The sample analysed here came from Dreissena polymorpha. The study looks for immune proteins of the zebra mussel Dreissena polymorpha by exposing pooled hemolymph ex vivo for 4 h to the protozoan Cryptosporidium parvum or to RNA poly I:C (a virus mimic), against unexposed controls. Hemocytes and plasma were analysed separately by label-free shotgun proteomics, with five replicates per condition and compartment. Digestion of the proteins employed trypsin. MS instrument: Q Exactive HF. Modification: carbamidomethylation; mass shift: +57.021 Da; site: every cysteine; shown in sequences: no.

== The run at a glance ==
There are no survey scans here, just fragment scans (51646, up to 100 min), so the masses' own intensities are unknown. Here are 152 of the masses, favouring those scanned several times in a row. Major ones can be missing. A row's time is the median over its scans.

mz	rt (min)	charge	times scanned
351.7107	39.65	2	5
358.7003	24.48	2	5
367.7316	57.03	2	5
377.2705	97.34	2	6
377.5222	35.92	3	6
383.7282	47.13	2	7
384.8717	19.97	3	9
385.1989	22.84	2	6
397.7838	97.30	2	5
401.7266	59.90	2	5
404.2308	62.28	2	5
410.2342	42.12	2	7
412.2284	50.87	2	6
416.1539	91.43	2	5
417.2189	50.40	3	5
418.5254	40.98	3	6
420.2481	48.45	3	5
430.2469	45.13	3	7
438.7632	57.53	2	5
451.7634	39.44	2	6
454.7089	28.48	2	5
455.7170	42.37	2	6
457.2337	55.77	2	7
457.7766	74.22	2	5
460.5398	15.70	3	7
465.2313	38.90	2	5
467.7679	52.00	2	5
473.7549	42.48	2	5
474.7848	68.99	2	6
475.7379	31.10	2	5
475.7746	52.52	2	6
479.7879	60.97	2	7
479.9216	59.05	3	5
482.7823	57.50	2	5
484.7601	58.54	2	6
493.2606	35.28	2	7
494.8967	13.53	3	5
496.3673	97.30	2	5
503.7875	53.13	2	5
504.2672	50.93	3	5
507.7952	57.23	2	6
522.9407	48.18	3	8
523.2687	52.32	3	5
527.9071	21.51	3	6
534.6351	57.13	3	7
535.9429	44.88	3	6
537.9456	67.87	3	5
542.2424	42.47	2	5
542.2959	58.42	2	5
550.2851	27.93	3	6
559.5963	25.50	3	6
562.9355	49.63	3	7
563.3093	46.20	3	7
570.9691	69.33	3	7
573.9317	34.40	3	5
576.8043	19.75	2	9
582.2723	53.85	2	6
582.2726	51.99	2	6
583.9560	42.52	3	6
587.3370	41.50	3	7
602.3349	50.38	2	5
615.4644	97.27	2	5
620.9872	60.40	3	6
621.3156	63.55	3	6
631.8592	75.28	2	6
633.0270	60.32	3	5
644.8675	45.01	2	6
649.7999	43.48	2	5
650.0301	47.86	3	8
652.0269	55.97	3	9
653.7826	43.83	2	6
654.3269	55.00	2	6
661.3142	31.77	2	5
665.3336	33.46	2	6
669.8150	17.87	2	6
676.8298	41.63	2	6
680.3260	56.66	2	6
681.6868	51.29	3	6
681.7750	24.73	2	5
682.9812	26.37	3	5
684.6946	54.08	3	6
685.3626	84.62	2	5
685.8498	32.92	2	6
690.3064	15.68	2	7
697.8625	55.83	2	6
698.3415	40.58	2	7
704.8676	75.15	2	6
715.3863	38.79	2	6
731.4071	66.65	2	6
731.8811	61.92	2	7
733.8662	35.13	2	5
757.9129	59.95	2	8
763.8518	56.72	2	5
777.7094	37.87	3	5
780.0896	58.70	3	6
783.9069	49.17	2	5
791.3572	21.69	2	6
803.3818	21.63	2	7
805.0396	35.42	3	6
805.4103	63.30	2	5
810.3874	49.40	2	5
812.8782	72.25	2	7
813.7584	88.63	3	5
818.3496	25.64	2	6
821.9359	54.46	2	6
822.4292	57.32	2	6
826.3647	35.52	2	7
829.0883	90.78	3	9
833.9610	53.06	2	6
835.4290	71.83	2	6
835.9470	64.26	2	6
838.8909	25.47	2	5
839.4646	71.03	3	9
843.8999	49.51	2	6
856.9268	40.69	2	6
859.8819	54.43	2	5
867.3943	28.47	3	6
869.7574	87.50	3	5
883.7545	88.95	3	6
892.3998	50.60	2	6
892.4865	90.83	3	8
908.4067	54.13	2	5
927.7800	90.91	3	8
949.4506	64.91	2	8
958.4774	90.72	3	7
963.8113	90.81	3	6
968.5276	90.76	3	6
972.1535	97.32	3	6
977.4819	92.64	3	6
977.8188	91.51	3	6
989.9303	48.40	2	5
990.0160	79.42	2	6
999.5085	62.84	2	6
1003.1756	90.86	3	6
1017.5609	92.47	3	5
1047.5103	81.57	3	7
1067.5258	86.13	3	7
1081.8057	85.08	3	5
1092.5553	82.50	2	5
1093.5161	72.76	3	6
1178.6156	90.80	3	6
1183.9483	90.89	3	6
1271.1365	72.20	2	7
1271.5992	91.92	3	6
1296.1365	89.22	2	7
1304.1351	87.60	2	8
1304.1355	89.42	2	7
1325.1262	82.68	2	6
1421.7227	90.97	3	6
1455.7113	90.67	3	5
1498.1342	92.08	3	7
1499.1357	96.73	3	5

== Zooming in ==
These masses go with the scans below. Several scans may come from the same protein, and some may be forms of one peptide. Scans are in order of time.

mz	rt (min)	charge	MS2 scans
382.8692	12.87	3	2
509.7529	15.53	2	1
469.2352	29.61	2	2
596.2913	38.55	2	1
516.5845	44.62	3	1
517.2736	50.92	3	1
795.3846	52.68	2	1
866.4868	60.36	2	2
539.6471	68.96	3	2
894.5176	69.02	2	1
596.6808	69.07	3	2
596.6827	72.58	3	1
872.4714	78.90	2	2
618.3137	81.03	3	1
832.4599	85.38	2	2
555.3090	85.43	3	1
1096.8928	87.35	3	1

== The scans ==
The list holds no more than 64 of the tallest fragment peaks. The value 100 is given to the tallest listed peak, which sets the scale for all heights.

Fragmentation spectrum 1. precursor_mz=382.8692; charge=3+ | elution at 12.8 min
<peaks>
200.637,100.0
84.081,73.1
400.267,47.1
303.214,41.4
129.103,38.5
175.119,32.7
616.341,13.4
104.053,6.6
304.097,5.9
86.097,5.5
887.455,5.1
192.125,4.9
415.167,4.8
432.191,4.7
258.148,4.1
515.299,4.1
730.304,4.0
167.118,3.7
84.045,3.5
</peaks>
Identified fragments: 175.119 -> y1+ +R | 303.214 -> y2+ +K | 400.267 -> y3+ +P | 200.637 -> y3++ | 515.299 -> y4+ +D | 258.148 -> y4++ | 616.341 -> y5+ +T | 887.455 -> y8+ +GDV | 432.191 -> b4+ | 192.125 -> y3-NH3++ | 415.167 -> b4-NH3+ | 730.304 -> b7-NH3+ | 304.097 -> int. MGD | 84.081 -> imm. K-NH3 | 104.053 -> imm. M
Peptide call: KMGDVTDPKR (prob. 0.99)
Protein: Macroglobulin domain-containing protein (DPMN_128610, A0A9D4JVX0)

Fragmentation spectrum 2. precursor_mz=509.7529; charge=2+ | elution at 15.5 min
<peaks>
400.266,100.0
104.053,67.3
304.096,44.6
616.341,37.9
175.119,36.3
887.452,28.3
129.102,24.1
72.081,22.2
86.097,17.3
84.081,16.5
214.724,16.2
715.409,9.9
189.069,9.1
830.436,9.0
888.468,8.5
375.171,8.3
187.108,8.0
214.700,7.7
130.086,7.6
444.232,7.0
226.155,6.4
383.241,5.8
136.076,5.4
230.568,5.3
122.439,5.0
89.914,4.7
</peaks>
Compared with scan 1, the neutral mass is about 128.09 Da lighter. Recurring here: scan 1's y1+, y3+, y5+ and y8+. Moved by the same mass: scan 1's b4+ to 304.096 (b3+ here).
Identified fragments: 175.119 -> y1+ +R | 400.266 -> y3+ +PK | 616.341 -> y5+ +TD | 715.409 -> y6+ +V | 830.436 -> y7+ +D | 887.452 -> y8+ +G | 444.232 -> y8++ | 189.069 -> b2+ +MG | 304.096 -> b3+ +D | 383.241 -> y3-NH3+ | 226.155 -> int. PK | 72.081 -> imm. V | 84.081 -> imm. K-NH3 | 104.053 -> imm. M
Peptide call: MGDVTDPKR (prob. 0.99)
Protein: Macroglobulin domain-containing protein (DPMN_128610, A0A9D4JVX0)

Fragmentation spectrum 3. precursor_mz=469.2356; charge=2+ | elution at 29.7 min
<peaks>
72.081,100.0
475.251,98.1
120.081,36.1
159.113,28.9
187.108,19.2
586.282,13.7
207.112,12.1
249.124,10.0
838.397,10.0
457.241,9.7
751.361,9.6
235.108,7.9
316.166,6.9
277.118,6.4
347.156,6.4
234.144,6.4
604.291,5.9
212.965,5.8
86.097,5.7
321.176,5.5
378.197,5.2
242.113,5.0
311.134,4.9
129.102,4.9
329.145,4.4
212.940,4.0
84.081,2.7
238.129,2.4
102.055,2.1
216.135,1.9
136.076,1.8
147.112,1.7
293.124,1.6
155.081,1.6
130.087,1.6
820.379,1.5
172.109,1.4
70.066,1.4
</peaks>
Identified fragments: 147.112 -> y1+ +K | 234.144 -> y2+ +S | 321.176 -> y3+ +S | 378.197 -> y4+ +G | 475.251 -> y5+ +P | 238.129 -> y5++ | 604.291 -> y6+ +E | 751.361 -> y7+ +F | 838.397 -> y8+ +S | 187.108 -> b2+ +VS | 129.102 -> y1-H2O+ | 130.087 -> y1-NH3+ | 216.135 -> y2-H2O+ | 457.241 -> y5-H2O+ | 586.282 -> y6-H2O+ | 820.379 -> y8-H2O+ | 316.166 -> b3-H2O+ | 159.113 -> a2+ | 155.081 -> int. PG | 207.112 -> int. SF-CO | 235.108 -> int. SF | 242.113 -> int. PGS | 249.124 -> int. FE-CO | 277.118 -> int. FE | 329.145 -> int. PGSS | 70.066 -> imm. P | 72.081 -> imm. V | 84.081 -> imm. K-NH3 | 102.055 -> imm. E | 120.081 -> imm. F
Peptide call: VSFEPGSSK (prob. 0.99)
Protein: Macroglobulin domain-containing protein (DPMN_128610, A0A9D4JVX0)

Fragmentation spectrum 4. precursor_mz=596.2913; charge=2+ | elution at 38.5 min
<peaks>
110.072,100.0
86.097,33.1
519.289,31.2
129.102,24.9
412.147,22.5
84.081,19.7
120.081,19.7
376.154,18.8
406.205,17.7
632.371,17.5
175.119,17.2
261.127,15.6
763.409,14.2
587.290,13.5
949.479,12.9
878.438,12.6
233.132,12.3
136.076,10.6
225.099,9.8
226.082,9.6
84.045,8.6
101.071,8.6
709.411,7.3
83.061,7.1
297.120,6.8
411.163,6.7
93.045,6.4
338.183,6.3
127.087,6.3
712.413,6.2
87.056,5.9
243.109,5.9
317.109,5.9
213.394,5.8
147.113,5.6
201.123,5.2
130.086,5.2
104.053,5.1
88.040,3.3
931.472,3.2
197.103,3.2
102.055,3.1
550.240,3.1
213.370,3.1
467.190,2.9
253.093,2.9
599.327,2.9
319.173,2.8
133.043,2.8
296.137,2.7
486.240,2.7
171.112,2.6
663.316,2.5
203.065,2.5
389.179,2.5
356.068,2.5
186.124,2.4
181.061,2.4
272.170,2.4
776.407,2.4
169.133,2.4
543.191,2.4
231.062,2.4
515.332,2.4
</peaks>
Identified fragments: 175.119 -> y1+ +R | 319.173 -> y3+ +GS | 406.205 -> y4+ +S | 519.289 -> y5+ +I | 632.371 -> y6+ +I | 763.409 -> y7+ +M | 878.438 -> y8+ +D | 949.479 -> y9+ +A | 243.109 -> b2+ +QN | 389.179 -> y4-NH3+ | 931.472 -> y9-H2O+ | 225.099 -> b2-H2O+ | 226.082 -> b2-NH3+ | 296.137 -> b3-H2O+ | 297.120 -> b3-NH3+ | 411.163 -> b4-H2O+ | 412.147 -> b4-NH3+ | 543.191 -> b5-NH3+ | 101.071 -> a1+ | 587.290 -> prec-H2O++ | 201.123 -> int. IS | 84.045 -> imm. Q-NH3 | 86.097 -> imm. L/I | 87.056 -> imm. N | 88.040 -> imm. D | 104.053 -> imm. M
Peptide call: QNADMIISGSR (prob. 0.99)
Protein: UspA domain-containing protein (DPMN_108951, A0A9D4K9E3)

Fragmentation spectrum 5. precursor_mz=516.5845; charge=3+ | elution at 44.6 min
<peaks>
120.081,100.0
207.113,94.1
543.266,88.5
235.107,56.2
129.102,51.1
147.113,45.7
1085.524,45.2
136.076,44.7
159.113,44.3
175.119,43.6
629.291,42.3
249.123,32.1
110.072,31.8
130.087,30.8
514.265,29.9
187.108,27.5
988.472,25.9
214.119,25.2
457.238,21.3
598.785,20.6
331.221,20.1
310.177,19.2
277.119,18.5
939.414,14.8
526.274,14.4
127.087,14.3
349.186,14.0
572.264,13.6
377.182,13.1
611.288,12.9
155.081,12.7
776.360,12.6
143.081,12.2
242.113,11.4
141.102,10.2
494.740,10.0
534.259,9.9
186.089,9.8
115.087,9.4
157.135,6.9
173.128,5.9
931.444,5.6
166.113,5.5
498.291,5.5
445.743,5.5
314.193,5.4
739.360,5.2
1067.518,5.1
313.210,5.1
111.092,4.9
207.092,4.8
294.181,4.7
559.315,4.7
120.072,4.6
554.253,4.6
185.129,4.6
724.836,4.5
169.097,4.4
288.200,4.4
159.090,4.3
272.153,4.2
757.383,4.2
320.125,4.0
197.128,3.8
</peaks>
Compared with scan 3, the neutral mass is about 610.28 Da heavier. The peaks in common include scan 3's b2+ and y1+. Shifted by that mass, divided by the ion's charge: scan 3's y3+ to 931.444 (y8+ here), y4+ to 988.472 (y9+ here), y5+ to 1085.524 (y10+ here), y5++ to 543.266 (y10++ here).
Identified fragments: 147.113 -> y1+ +K | 310.177 -> y2+ +Y | 514.265 -> y4+ +GF | 629.291 -> y5+ +N(+0.98) | 757.383 -> y6+ +K | 931.444 -> y8+ +SS | 988.472 -> y9+ +G | 494.740 -> y9++ | 1085.524 -> y10+ +P | 543.266 -> y10++ | 724.836 -> y13++ +SFE | 187.108 -> b2+ +VS | 129.102 -> y1-H2O+ | 130.087 -> y1-NH3+ | 249.123 -> y4-NH3++ | 1067.518 -> y10-H2O+ | 534.259 -> y10-H2O++ | 598.785 -> y11-H2O++ | 169.097 -> b2-H2O+ | 159.113 -> a2+ | 127.087 -> int. PG-CO | 155.081 -> int. PG | 207.113 -> int. SF-CO | 235.107 -> int. SF | 242.113 -> int. PGS | 277.119 -> int. FE | 320.125 -> int. N(+0.98)GF | 457.238 -> int. PGSSK | 572.264 -> int. PGSSKN(+0.98) | 120.081 -> imm. F | 136.076 -> imm. Y
Peptide call: VSFEPGSSKN(+0.98)GFYK (prob. 0.99)
Protein: Macroglobulin domain-containing protein (DPMN_128610, A0A9D4JVX0)

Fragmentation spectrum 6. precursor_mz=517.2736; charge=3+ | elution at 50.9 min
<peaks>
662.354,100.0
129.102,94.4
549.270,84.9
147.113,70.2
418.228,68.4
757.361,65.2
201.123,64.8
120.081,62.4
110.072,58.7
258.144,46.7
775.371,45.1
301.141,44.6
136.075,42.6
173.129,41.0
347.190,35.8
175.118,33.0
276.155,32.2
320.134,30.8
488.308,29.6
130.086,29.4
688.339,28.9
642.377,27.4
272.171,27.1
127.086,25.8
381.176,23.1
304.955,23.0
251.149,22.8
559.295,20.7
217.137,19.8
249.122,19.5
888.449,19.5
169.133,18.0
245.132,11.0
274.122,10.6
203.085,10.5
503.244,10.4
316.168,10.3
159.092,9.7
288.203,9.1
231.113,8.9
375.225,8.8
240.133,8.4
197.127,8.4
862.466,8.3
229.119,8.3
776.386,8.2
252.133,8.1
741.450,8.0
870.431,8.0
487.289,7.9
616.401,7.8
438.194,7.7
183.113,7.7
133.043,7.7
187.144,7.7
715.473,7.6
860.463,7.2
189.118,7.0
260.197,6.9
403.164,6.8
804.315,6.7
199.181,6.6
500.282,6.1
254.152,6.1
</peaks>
Identified fragments: 147.113 -> y1+ +K | 276.155 -> y2+ +E | 347.190 -> y3+ +A | 418.228 -> y4+ +A | 549.270 -> y5+ +M | 662.354 -> y6+ +I | 862.466 -> y8+ +SI | 251.149 -> b2+ +LH | 559.295 -> b6+ | 688.339 -> b7+ +E | 775.371 -> b8+ +S | 888.449 -> b9+ +I | 129.102 -> y1-H2O+ | 130.086 -> y1-NH3+ | 258.144 -> y2-H2O+ | 757.361 -> b8-H2O+ | 860.463 -> a9+ | 173.129 -> int. SI-CO | 183.113 -> int. SI-H2O | 201.123 -> int. SI | 203.085 -> int. MA | 217.137 -> int. IM-CO | 245.132 -> int. IM | 252.133 -> int. GPP | 274.122 -> int. MAA | 316.168 -> int. IMA | 381.176 -> int. PPGE | 403.164 -> int. MAAE | 110.072 -> imm. H
Peptide call: LHGPPGESIIMAAEK (prob. 0.99)
Protein: UspA domain-containing protein (DPMN_108951, A0A9D4K9E3)

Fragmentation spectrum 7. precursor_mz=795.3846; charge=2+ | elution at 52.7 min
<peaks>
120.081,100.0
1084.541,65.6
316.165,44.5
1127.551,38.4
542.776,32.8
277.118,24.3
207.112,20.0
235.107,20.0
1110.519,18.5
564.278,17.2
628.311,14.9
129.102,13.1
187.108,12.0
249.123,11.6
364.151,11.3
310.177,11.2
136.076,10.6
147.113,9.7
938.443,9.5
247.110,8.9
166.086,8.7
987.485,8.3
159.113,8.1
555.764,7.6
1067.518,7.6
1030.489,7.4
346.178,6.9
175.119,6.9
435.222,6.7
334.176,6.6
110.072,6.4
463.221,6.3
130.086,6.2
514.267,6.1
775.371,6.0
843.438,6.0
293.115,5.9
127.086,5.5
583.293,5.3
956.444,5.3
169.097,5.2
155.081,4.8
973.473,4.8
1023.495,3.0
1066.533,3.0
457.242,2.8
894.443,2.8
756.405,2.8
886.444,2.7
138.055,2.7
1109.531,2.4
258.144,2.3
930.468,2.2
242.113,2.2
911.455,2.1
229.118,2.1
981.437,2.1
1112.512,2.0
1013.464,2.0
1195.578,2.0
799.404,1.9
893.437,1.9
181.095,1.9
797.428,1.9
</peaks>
Against scan 5, this peptide measures about 42.02 Da heavier. Shared peaks include scan 5's b2+, y1+, y2+ and y4+. Shifted by that mass, divided by the ion's charge: scan 5's y6+ to 799.404, y8+ to 973.473, y9+ to 1030.489, y10+ to 1127.551, y10++ to 564.278.
Identified fragments: 147.113 -> y1+ +K | 310.177 -> y2+ +Y | 457.242 -> y3+ +F | 514.267 -> y4+ +G | 628.311 -> y5+ +N | 799.404 -> y6+ +K(+43.01) | 886.444 -> y7+ +S | 973.473 -> y8+ +S | 1030.489 -> y9+ +G | 1127.551 -> y10+ +P | 564.278 -> y10++ | 187.108 -> b2+ +VS | 334.176 -> b3+ +F | 463.221 -> b4+ +E | 129.102 -> y1-H2O+ | 130.086 -> y1-NH3+ | 956.444 -> y8-NH3+ | 1013.464 -> y9-NH3+ | 1109.531 -> y10-H2O+ | 1110.519 -> y10-NH3+ | 555.764 -> y10-NH3++ | 169.097 -> b2-H2O+ | 316.165 -> b3-H2O+ | 159.113 -> a2+ | 435.222 -> a4+ | 127.086 -> int. PG-CO | 155.081 -> int. PG | 207.112 -> int. SF-CO | 235.107 -> int. SF | 242.113 -> int. PGS | 249.123 -> int. FE-CO | 277.118 -> int. FE | 364.151 -> int. SFE | 120.081 -> imm. F | 136.076 -> imm. Y
Peptide call: VSFEPGSSK(+43.01)NGFYK (prob. 0.85)
Protein: Macroglobulin domain-containing protein (DPMN_128610, A0A9D4JVX0)

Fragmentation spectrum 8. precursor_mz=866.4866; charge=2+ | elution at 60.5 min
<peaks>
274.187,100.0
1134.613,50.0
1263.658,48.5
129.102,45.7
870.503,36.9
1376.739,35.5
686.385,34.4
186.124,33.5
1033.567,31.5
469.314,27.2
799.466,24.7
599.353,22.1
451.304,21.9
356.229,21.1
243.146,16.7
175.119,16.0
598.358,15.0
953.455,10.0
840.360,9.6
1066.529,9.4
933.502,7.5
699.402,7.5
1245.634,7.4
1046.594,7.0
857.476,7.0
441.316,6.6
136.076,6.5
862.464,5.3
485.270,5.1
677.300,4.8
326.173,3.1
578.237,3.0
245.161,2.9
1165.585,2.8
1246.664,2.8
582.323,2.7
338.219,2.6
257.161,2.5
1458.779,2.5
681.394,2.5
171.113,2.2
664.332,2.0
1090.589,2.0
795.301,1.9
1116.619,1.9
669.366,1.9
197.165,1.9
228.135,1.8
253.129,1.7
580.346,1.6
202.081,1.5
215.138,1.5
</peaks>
Identified fragments: 175.119 -> y1+ +R | 274.187 -> y2+ +V | 599.353 -> y5+ +PID | 686.385 -> y6+ +S | 799.466 -> y7+ +I | 870.503 -> y8+ +A | 1033.567 -> y9+ +Y | 1134.613 -> y10+ +T | 1263.658 -> y11+ +E | 1376.739 -> y12+ +L | 171.113 -> b2+ +LG | 228.135 -> b3+ +G | 356.229 -> b4+ +K | 469.314 -> b5+ +L | 598.358 -> b6+ +E | 699.402 -> b7+ +T | 862.464 -> b8+ +Y | 933.502 -> b9+ +A | 1046.594 -> b10+ +I | 1458.779 -> b14+ | 257.161 -> y2-NH3+ | 485.270 -> y4-NH3+ | 582.323 -> y5-NH3+ | 338.219 -> b4-H2O+ | 451.304 -> b5-H2O+ | 580.346 -> b6-H2O+ | 681.394 -> b7-H2O+ | 441.316 -> a5+ | 857.476 -> prec-H2O++ | 186.124 -> int. GK | 243.146 -> int. GGK | 326.173 -> int. PID | 136.076 -> imm. Y
Peptide call: LGGKLETYAISPIDVR (prob. 0.99)
Protein: Macroglobulin domain-containing protein (DPMN_128610, A0A9D4JVX0)
Probably co-isolated: YSNSDVIIYVGCGER, charge 2, m/z 866.40; its peaks: 578.237 -> y5+ | 677.300 -> y6+ | 840.360 -> y7+ | 953.455 -> y8+ | 1066.529 -> y9+

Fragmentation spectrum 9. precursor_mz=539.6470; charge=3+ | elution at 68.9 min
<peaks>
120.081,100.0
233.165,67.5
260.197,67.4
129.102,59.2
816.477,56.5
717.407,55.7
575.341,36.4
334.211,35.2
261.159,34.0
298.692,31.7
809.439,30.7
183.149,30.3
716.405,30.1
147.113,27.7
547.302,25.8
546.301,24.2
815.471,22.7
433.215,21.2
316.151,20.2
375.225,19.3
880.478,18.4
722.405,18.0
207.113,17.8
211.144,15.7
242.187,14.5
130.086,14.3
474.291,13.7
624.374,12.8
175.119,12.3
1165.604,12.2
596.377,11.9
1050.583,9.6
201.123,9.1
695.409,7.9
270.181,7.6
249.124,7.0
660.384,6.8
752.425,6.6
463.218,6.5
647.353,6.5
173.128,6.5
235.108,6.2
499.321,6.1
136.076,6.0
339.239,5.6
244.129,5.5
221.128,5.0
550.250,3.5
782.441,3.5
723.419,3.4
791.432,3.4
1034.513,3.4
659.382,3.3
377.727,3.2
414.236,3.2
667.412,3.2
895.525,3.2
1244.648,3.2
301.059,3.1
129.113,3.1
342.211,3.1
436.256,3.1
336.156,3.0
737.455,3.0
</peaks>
Identified fragments: 147.113 -> y1+ +K | 260.197 -> y2+ +I | 375.225 -> y3+ +D | 474.291 -> y4+ +V | 575.341 -> y5+ +T | 722.405 -> y6+ +F | 809.439 -> y7+ +S | 880.478 -> y8+ +A | 1050.583 -> y10+ +GI | 1165.604 -> y11+ +D | 647.353 -> y12++ +K | 752.425 -> y14++ +PL | 211.144 -> b2+ +IP | 624.374 -> b6+ | 737.455 -> b7+ +I | 895.525 -> b9+ +AS | 129.102 -> y1-H2O+ | 130.086 -> y1-NH3+ | 242.187 -> y2-H2O+ | 791.432 -> y7-H2O+ | 183.149 -> a2+ | 596.377 -> a6+ | 173.128 -> int. TV-CO | 201.123 -> int. TV | 207.113 -> int. SF-CO | 221.128 -> int. FT-CO | 235.108 -> int. SF | 244.129 -> int. KD | 249.124 -> int. FT | 316.151 -> int. TVD | 336.156 -> int. SFT | 339.239 -> int. PLK | 414.236 -> int. LKDG | 463.218 -> int. FTVD | 120.081 -> imm. F
Peptide call: IPLKDGIASFTVDIK (prob. 0.99)
Protein: Macroglobulin domain-containing protein (DPMN_128610, A0A9D4JVX0)
Probably co-isolated: FLVGILGSNR, charge 2, m/z 538.32; its peaks: 175.119 -> y1+ | 261.159 -> b2+ | 433.215 -> y4+ | 546.301 -> y5+ | 659.382 -> y6+ | 716.405 -> y7+ | 815.471 -> y8+

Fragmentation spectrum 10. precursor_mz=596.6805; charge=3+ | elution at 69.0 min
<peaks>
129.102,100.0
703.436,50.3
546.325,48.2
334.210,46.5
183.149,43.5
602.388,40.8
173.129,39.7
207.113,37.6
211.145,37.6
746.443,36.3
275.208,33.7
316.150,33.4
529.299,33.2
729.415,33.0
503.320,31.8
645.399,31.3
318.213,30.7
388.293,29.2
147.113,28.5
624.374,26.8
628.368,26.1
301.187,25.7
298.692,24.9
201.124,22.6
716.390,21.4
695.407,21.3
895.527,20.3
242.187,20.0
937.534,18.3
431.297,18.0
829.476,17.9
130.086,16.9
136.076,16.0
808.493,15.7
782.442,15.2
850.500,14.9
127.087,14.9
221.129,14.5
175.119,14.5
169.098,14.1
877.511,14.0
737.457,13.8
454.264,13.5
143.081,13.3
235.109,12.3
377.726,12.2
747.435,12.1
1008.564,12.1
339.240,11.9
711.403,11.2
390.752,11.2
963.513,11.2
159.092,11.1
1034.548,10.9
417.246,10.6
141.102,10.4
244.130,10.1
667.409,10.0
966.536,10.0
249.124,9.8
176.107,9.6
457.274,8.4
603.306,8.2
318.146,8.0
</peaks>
Relative to scan 9, this peptide measures about 171.10 Da heavier. Shared peaks include scan 9's b2+, b6+, b7+, b9+ and y1+. Shifted by that mass: scan 9's y2+ to 431.297 (y3+ here), y3+ to 546.325 (y4+ here), y4+ to 645.399 (y5+ here), y5+ to 746.443 (y6+ here).
Identified fragments: 147.113 -> y1+ +K | 318.213 -> y2+ +K(+43.01) | 431.297 -> y3+ +I | 546.325 -> y4+ +D | 645.399 -> y5+ +V | 746.443 -> y6+ +T | 211.145 -> b2+ +IP | 624.374 -> b6+ | 737.457 -> b7+ +I | 808.493 -> b8+ +A | 895.527 -> b9+ +S | 129.102 -> y1-H2O+ | 130.086 -> y1-NH3+ | 301.187 -> y2-NH3+ | 529.299 -> y4-NH3+ | 628.368 -> y5-NH3+ | 729.415 -> y6-NH3+ | 963.513 -> y8-NH3+ | 1034.548 -> y9-NH3+ | 877.511 -> b9-H2O+ | 183.149 -> a2+ | 316.150 -> int. TVD | 339.240 -> int. PLK | 454.264 -> int. PLKD
Peptide call: IPLKDGIASFTVDIK(+43.01)K (prob. 0.90)
Protein: Macroglobulin domain-containing protein (DPMN_128610, A0A9D4JVX0)

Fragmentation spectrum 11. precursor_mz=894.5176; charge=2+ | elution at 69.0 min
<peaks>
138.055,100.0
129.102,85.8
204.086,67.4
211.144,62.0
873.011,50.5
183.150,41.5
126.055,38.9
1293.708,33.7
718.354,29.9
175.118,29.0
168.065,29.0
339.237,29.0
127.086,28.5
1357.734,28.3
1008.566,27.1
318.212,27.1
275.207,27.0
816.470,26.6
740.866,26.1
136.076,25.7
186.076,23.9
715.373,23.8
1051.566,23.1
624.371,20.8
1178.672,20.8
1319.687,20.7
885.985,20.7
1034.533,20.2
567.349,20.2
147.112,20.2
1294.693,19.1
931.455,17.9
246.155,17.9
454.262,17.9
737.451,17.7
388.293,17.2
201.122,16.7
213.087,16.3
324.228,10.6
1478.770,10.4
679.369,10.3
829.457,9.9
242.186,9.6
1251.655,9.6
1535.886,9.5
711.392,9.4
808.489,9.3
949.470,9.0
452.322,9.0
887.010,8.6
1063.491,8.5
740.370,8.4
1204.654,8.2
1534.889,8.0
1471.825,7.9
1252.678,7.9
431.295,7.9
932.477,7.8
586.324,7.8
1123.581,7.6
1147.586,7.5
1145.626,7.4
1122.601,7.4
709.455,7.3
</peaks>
Same neutral mass as scan 10, at another charge and at about the same time. The peaks in common include that scan's b2+, b6+, b7+, b8+, y1+, y2+ and y3+.
Identified fragments: 147.112 -> y1+ +K | 318.212 -> y2+ +K(+43.01) | 431.295 -> y3+ +I | 1051.566 -> y9+ | 211.144 -> b2+ +IP | 324.228 -> b3+ +L | 452.322 -> b4+ +K | 567.349 -> b5+ +D | 624.371 -> b6+ +G | 737.451 -> b7+ +I | 808.489 -> b8+ +A | 1357.734 -> b13+ | 679.369 -> b13++ | 129.102 -> y1-H2O+ | 1204.654 -> y11-NH3+ | 1319.687 -> y12-NH3+ | 829.457 -> y15-NH3++ | 183.150 -> a2+ | 709.455 -> a7+ | 339.237 -> int. PLK | 454.262 -> int. PLKD
Peptide call: IPLKDGIASFTVDIK(+43.01)K (prob. 0.85)
Protein: Macroglobulin domain-containing protein (DPMN_128610, A0A9D4JVX0)

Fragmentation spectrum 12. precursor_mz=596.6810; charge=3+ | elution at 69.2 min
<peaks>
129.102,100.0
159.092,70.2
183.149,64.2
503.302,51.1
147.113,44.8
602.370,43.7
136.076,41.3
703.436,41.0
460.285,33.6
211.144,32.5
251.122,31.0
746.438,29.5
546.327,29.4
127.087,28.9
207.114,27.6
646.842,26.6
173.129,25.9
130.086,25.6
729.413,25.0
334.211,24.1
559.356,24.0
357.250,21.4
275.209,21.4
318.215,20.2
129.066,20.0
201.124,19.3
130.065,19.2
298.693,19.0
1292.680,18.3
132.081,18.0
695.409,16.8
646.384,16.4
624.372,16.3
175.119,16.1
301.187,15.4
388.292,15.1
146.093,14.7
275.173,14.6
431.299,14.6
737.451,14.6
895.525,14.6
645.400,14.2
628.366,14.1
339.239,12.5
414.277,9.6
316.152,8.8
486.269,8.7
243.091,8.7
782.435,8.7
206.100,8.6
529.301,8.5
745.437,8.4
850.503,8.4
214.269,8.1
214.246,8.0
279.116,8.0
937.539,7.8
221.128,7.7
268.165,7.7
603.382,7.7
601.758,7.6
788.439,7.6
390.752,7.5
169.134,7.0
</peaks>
Same neutral mass as scan 11, at another charge and at about the same time. The peaks in common include scan 11's b2+, b6+, b7+, y1+, y2+ and y3+.
Identified fragments: 147.113 -> y1+ +K | 318.215 -> y2+ +K(+43.01) | 431.299 -> y3+ +I | 546.327 -> y4+ +D | 645.400 -> y5+ +V | 746.438 -> y6+ +T | 211.144 -> b2+ +IP | 624.372 -> b6+ | 737.451 -> b7+ +I | 895.525 -> b9+ +AS | 129.102 -> y1-H2O+ | 130.086 -> y1-NH3+ | 301.187 -> y2-NH3+ | 414.277 -> y3-NH3+ | 529.301 -> y4-NH3+ | 628.366 -> y5-NH3+ | 729.413 -> y6-NH3+ | 275.173 -> b5-H2O++ | 183.149 -> a2+ | 316.152 -> int. TVD | 339.239 -> int. PLK
Peptide call: IPLKDGIASFTVDIK(+43.01)K (prob. 0.90)
Protein: Macroglobulin domain-containing protein (DPMN_128610, A0A9D4JVX0)

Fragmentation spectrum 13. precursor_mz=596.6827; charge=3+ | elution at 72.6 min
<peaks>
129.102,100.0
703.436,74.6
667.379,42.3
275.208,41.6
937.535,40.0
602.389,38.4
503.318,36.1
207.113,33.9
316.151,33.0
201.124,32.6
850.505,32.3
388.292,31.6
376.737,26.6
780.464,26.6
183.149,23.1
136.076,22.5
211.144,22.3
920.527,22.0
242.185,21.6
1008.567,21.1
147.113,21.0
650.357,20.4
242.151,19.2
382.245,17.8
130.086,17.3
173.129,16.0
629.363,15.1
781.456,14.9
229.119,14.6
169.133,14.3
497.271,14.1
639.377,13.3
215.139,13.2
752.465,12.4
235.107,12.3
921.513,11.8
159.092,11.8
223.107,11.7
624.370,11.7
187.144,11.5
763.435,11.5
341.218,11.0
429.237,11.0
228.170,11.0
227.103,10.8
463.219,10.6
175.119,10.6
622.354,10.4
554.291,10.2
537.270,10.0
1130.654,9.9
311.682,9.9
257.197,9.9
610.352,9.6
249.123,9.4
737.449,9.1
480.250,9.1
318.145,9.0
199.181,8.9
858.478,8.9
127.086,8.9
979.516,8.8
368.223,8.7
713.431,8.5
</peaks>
Identified fragments: 147.113 -> y1+ +K | 275.208 -> y2+ +K | 388.292 -> y3+ +I | 503.318 -> y4+ +D | 602.389 -> y5+ +V | 703.436 -> y6+ +T | 850.505 -> y7+ +F | 937.535 -> y8+ +S | 1008.567 -> y9+ +A | 610.352 -> b5+ | 667.379 -> b6+ +G | 780.464 -> b7+ +I | 130.086 -> y1-NH3+ | 257.197 -> y2-H2O+ | 650.357 -> b6-NH3+ | 763.435 -> b7-NH3+ | 920.527 -> b9-H2O+ | 921.513 -> b9-NH3+ | 129.102 -> a1+ | 752.465 -> a7+ | 173.129 -> int. TV-CO | 183.149 -> int. PL-CO | 201.124 -> int. TV | 207.113 -> int. SF-CO | 211.144 -> int. PL | 229.119 -> int. DI | 235.107 -> int. SF | 242.151 -> int. GIA | 242.185 -> int. LK | 249.123 -> int. FT | 316.151 -> int. TVD | 429.237 -> int. TVDI | 463.219 -> int. FTVD | 624.370 -> int. PLKDGI
Peptide call: (+43.01)-IPLKDGIASFTVDIKK (prob. 0.55); IPLK(+43.01)DGIASFTVDIKK (prob. 0.10)
Too few site-determining ions to place the modification firmly.
Protein: Macroglobulin domain-containing protein (DPMN_128610, A0A9D4JVX0), if the peptide is right

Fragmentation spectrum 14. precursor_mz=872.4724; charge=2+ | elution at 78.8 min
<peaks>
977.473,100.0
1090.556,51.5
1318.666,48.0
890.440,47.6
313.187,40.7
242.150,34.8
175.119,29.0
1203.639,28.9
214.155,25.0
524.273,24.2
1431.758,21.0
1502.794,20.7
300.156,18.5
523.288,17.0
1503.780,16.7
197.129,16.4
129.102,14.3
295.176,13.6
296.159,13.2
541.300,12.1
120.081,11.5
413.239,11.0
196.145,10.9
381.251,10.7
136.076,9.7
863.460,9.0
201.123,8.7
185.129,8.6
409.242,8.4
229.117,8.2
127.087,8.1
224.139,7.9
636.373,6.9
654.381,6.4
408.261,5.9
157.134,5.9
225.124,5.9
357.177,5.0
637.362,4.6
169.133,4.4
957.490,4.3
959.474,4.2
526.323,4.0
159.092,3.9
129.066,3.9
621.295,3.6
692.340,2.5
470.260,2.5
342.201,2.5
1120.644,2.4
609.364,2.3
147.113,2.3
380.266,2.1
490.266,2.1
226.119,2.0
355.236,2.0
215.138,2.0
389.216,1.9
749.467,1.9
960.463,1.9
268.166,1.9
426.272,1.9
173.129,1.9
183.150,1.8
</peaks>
Identified fragments: 175.119 -> y1+ +R | 389.216 -> y3+ +VD | 490.266 -> y4+ +T | 621.295 -> y5+ +M | 692.340 -> y6+ +A | 890.440 -> y8+ +PT | 977.473 -> y9+ +S | 1090.556 -> y10+ +I | 1203.639 -> y11+ +L | 1318.666 -> y12+ +D | 1431.758 -> y13+ +I | 1502.794 -> y14+ +A | 242.150 -> b2+ +QL | 313.187 -> b3+ +A | 426.272 -> b4+ +I | 541.300 -> b5+ +D | 654.381 -> b6+ +L | 224.139 -> b2-H2O+ | 225.124 -> b2-NH3+ | 295.176 -> b3-H2O+ | 296.159 -> b3-NH3+ | 408.261 -> b4-H2O+ | 409.242 -> b4-NH3+ | 523.288 -> b5-H2O+ | 524.273 -> b5-NH3+ | 636.373 -> b6-H2O+ | 637.362 -> b6-NH3+ | 214.155 -> a2+ | 863.460 -> prec-H2O++ | 157.134 -> int. LA-CO | 173.129 -> int. IS-CO | 185.129 -> int. LA | 201.123 -> int. IS | 229.117 -> int. ID | 300.156 -> int. AID | 342.201 -> int. IDL | 357.177 -> int. SPTA | 413.239 -> int. LAID
Peptide call: QLAIDLISPTAMTVDR (prob. 0.99)
Protein: Macroglobulin domain-containing protein (DPMN_128610, A0A9D4JVX0)

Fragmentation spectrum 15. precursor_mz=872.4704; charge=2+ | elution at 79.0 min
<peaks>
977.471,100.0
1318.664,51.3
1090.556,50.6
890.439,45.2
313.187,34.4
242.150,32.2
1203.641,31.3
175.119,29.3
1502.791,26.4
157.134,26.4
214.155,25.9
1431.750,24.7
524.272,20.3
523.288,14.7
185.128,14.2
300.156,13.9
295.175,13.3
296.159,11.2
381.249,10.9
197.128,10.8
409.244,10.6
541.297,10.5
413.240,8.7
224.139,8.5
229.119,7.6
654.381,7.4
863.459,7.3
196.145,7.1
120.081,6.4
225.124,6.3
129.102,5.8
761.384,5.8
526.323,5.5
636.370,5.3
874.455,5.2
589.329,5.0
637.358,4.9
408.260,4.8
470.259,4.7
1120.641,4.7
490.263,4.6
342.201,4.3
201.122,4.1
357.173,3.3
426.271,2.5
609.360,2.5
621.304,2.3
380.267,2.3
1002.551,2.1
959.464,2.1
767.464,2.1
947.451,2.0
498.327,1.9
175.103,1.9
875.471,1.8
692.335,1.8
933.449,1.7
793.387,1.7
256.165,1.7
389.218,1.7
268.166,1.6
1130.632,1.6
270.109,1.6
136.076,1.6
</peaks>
Same precursor as scan 14 and at about the same time. Shared peaks include scan 14's y6+, y8+, y9+, y10+, y11+, y12+, y13+ and y14+.
Identified fragments: 175.119 -> y1+ +R | 389.218 -> y3+ +VD | 490.263 -> y4+ +T | 621.304 -> y5+ +M | 692.335 -> y6+ +A | 793.387 -> y7+ +T | 890.439 -> y8+ +P | 977.471 -> y9+ +S | 1090.556 -> y10+ +I | 1203.641 -> y11+ +L | 1318.664 -> y12+ +D | 1431.750 -> y13+ +I | 1502.791 -> y14+ +A | 242.150 -> b2+ +QL | 313.187 -> b3+ +A | 426.271 -> b4+ +I | 541.297 -> b5+ +D | 654.381 -> b6+ +L | 767.464 -> b7+ +I | 959.464 -> y9-H2O+ | 224.139 -> b2-H2O+ | 225.124 -> b2-NH3+ | 295.175 -> b3-H2O+ | 296.159 -> b3-NH3+ | 408.260 -> b4-H2O+ | 409.244 -> b4-NH3+ | 523.288 -> b5-H2O+ | 524.272 -> b5-NH3+ | 636.370 -> b6-H2O+ | 637.358 -> b6-NH3+ | 214.155 -> a2+ | 863.459 -> prec-H2O++ | 157.134 -> int. LA-CO | 185.128 -> int. LA | 201.122 -> int. IS | 229.119 -> int. ID | 300.156 -> int. AID | 342.201 -> int. IDL | 413.240 -> int. LAID
Peptide call: QLAIDLISPTAMTVDR (prob. 0.99)
Protein: Macroglobulin domain-containing protein (DPMN_128610, A0A9D4JVX0)

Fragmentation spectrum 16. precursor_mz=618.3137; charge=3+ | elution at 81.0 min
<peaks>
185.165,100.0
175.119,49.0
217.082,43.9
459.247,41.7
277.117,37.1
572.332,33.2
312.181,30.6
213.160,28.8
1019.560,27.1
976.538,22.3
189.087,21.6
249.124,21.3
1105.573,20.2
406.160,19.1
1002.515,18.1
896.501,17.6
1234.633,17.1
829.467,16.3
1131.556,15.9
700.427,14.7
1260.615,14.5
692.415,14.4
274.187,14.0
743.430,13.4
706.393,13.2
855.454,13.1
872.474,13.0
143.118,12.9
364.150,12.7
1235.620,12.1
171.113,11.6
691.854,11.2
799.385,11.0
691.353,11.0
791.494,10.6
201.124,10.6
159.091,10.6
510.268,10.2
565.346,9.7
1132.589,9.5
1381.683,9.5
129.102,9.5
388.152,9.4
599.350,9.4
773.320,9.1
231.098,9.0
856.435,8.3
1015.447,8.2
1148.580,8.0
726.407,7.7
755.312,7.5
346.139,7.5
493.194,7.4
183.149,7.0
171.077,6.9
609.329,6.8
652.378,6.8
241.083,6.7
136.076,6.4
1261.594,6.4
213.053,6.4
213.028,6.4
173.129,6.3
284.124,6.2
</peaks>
Identified fragments: none made
Peptide call: unassigned

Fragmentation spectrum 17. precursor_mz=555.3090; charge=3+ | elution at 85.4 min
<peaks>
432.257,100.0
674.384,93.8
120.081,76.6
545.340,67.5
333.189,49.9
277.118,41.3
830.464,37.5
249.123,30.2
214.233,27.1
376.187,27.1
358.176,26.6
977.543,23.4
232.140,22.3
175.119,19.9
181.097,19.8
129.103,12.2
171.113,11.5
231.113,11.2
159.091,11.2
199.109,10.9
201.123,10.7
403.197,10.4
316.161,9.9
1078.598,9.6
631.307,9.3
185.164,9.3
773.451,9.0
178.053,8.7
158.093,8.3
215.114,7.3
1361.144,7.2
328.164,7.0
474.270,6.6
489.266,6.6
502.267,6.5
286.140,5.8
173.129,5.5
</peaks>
Identified fragments: 175.119 -> y1+ +R | 232.140 -> y2+ +G | 333.189 -> y3+ +T | 432.257 -> y4+ +V | 545.340 -> y5+ +I | 674.384 -> y6+ +E | 773.451 -> y7+ +V | 977.543 -> y9+ +FG | 1078.598 -> y10+ +T | 277.118 -> b2+ +EF | 376.187 -> b3+ +V | 489.266 -> b4+ +L | 158.093 -> y1-NH3+ | 215.114 -> y2-NH3+ | 316.161 -> y3-NH3+ | 358.176 -> b3-H2O+ | 249.123 -> a2+ | 171.113 -> int. PT-CO | 173.129 -> int. VT-CO | 181.097 -> int. PT-H2O | 199.109 -> int. PT | 201.123 -> int. VT | 286.140 -> int. GVE | 403.197 -> int. PTFG | 502.267 -> int. PTFGV | 631.307 -> int. PTFGVE | 120.081 -> imm. F
Peptide call: EFVLPTFGVEIVTGR (prob. 0.99)
Protein: Macroglobulin domain-containing protein (DPMN_128610, A0A9D4JVX0)

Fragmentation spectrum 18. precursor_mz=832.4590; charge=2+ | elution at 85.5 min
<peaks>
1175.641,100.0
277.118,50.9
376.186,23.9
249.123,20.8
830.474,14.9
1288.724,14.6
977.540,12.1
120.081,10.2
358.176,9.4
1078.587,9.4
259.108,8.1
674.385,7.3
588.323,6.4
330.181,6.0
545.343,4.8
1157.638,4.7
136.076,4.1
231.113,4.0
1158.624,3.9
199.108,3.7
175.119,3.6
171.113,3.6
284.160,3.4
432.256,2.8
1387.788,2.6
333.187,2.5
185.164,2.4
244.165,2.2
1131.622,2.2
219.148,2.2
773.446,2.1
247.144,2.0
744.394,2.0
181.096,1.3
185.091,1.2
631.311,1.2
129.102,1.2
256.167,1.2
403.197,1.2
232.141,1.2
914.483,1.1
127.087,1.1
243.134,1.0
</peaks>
The same neutral mass as scan 17, at another charge and at about the same time. The peaks in common include that scan's y2+, y3+, y4+, y5+, y6+, y7+, y9+ and y10+.
Identified fragments: 175.119 -> y1+ +R | 232.141 -> y2+ +G | 333.187 -> y3+ +T | 432.256 -> y4+ +V | 545.343 -> y5+ +I | 674.385 -> y6+ +E | 773.446 -> y7+ +V | 830.474 -> y8+ +G | 977.540 -> y9+ +F | 1078.587 -> y10+ +T | 1175.641 -> y11+ +P | 588.323 -> y11++ | 1288.724 -> y12+ +L | 1387.788 -> y13+ +V | 277.118 -> b2+ +EF | 376.186 -> b3+ +V | 1157.638 -> y11-H2O+ | 1158.624 -> y11-NH3+ | 259.108 -> b2-H2O+ | 358.176 -> b3-H2O+ | 249.123 -> a2+ | 171.113 -> int. PT-CO | 181.096 -> int. PT-H2O | 199.108 -> int. PT | 219.148 -> int. FV-CO | 243.134 -> int. EI | 247.144 -> int. FV | 403.197 -> int. PTFG | 631.311 -> int. PTFGVE | 120.081 -> imm. F
Peptide call: EFVLPTFGVEIVTGR (prob. 0.99)
Protein: Macroglobulin domain-containing protein (DPMN_128610, A0A9D4JVX0)

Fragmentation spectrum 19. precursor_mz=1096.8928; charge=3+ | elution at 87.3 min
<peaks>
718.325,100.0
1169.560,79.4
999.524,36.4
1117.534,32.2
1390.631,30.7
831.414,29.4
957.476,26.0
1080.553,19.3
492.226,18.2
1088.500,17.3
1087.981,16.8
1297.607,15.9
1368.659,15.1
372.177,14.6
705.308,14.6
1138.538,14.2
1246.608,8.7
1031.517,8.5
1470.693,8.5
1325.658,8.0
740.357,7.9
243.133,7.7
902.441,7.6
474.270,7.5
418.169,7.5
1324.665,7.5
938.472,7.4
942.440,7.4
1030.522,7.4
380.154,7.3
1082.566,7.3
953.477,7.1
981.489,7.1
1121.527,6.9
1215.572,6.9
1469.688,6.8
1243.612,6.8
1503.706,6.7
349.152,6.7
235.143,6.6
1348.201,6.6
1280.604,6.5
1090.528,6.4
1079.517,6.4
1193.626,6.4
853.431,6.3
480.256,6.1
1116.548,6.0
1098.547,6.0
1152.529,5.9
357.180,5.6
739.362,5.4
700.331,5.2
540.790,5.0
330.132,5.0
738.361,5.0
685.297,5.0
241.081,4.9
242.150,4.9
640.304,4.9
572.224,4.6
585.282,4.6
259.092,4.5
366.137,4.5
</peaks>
Identified fragments: none made
Peptide call: unidentified

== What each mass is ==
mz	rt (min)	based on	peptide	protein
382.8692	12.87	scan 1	KMGDVTDPKR	Macroglobulin domain-containing protein (A0A9D4JVX0)
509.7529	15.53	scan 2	MGDVTDPKR	Macroglobulin domain-containing protein (A0A9D4JVX0)
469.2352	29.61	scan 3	VSFEPGSSK	Macroglobulin domain-containing protein (A0A9D4JVX0)
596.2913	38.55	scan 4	QNADMIISGSR	UspA domain-containing protein (A0A9D4K9E3)
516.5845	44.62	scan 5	VSFEPGSSKN(+0.98)GFYK	Macroglobulin domain-containing protein (A0A9D4JVX0)
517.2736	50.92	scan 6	LHGPPGESIIMAAEK	UspA domain-containing protein (A0A9D4K9E3)
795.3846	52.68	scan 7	VSFEPGSSK(+43.01)NGFYK	Macroglobulin domain-containing protein (A0A9D4JVX0)
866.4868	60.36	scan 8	LGGKLETYAISPIDVR	Macroglobulin domain-containing protein (A0A9D4JVX0)
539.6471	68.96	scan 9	IPLKDGIASFTVDIK	Macroglobulin domain-containing protein (A0A9D4JVX0)
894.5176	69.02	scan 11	IPLKDGIASFTVDIK(+43.01)K	Macroglobulin domain-containing protein (A0A9D4JVX0)
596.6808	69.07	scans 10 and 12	IPLKDGIASFTVDIK(+43.01)K	Macroglobulin domain-containing protein (A0A9D4JVX0)
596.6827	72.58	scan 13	(+43.01)-IPLKDGIASFTVDIKK (uncertain)	Macroglobulin domain-containing protein (A0A9D4JVX0), if the peptide is right
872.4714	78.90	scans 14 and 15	QLAIDLISPTAMTVDR	Macroglobulin domain-containing protein (A0A9D4JVX0)
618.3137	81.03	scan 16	no label	-
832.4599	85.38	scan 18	EFVLPTFGVEIVTGR	Macroglobulin domain-containing protein (A0A9D4JVX0)
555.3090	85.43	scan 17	EFVLPTFGVEIVTGR	Macroglobulin domain-containing protein (A0A9D4JVX0)
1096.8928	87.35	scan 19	no label	-

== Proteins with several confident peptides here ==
- Scans 1, 2, 3, 5, 7, 8, 9, 10, 11, 12, 14, 15, 17 and 18: 9 peptides of Macroglobulin domain-containing protein (DPMN_128610, A0A9D4JVX0). These scans cover residues 12-41, 61-91, 127-136 and 143-158 of its 238 residues. Scan 13 may belong here too.
- Scans 4 and 6: 2 peptides of UspA domain-containing protein (DPMN_108951, A0A9D4K9E3). These scans cover residues 99-124 of its 162 residues.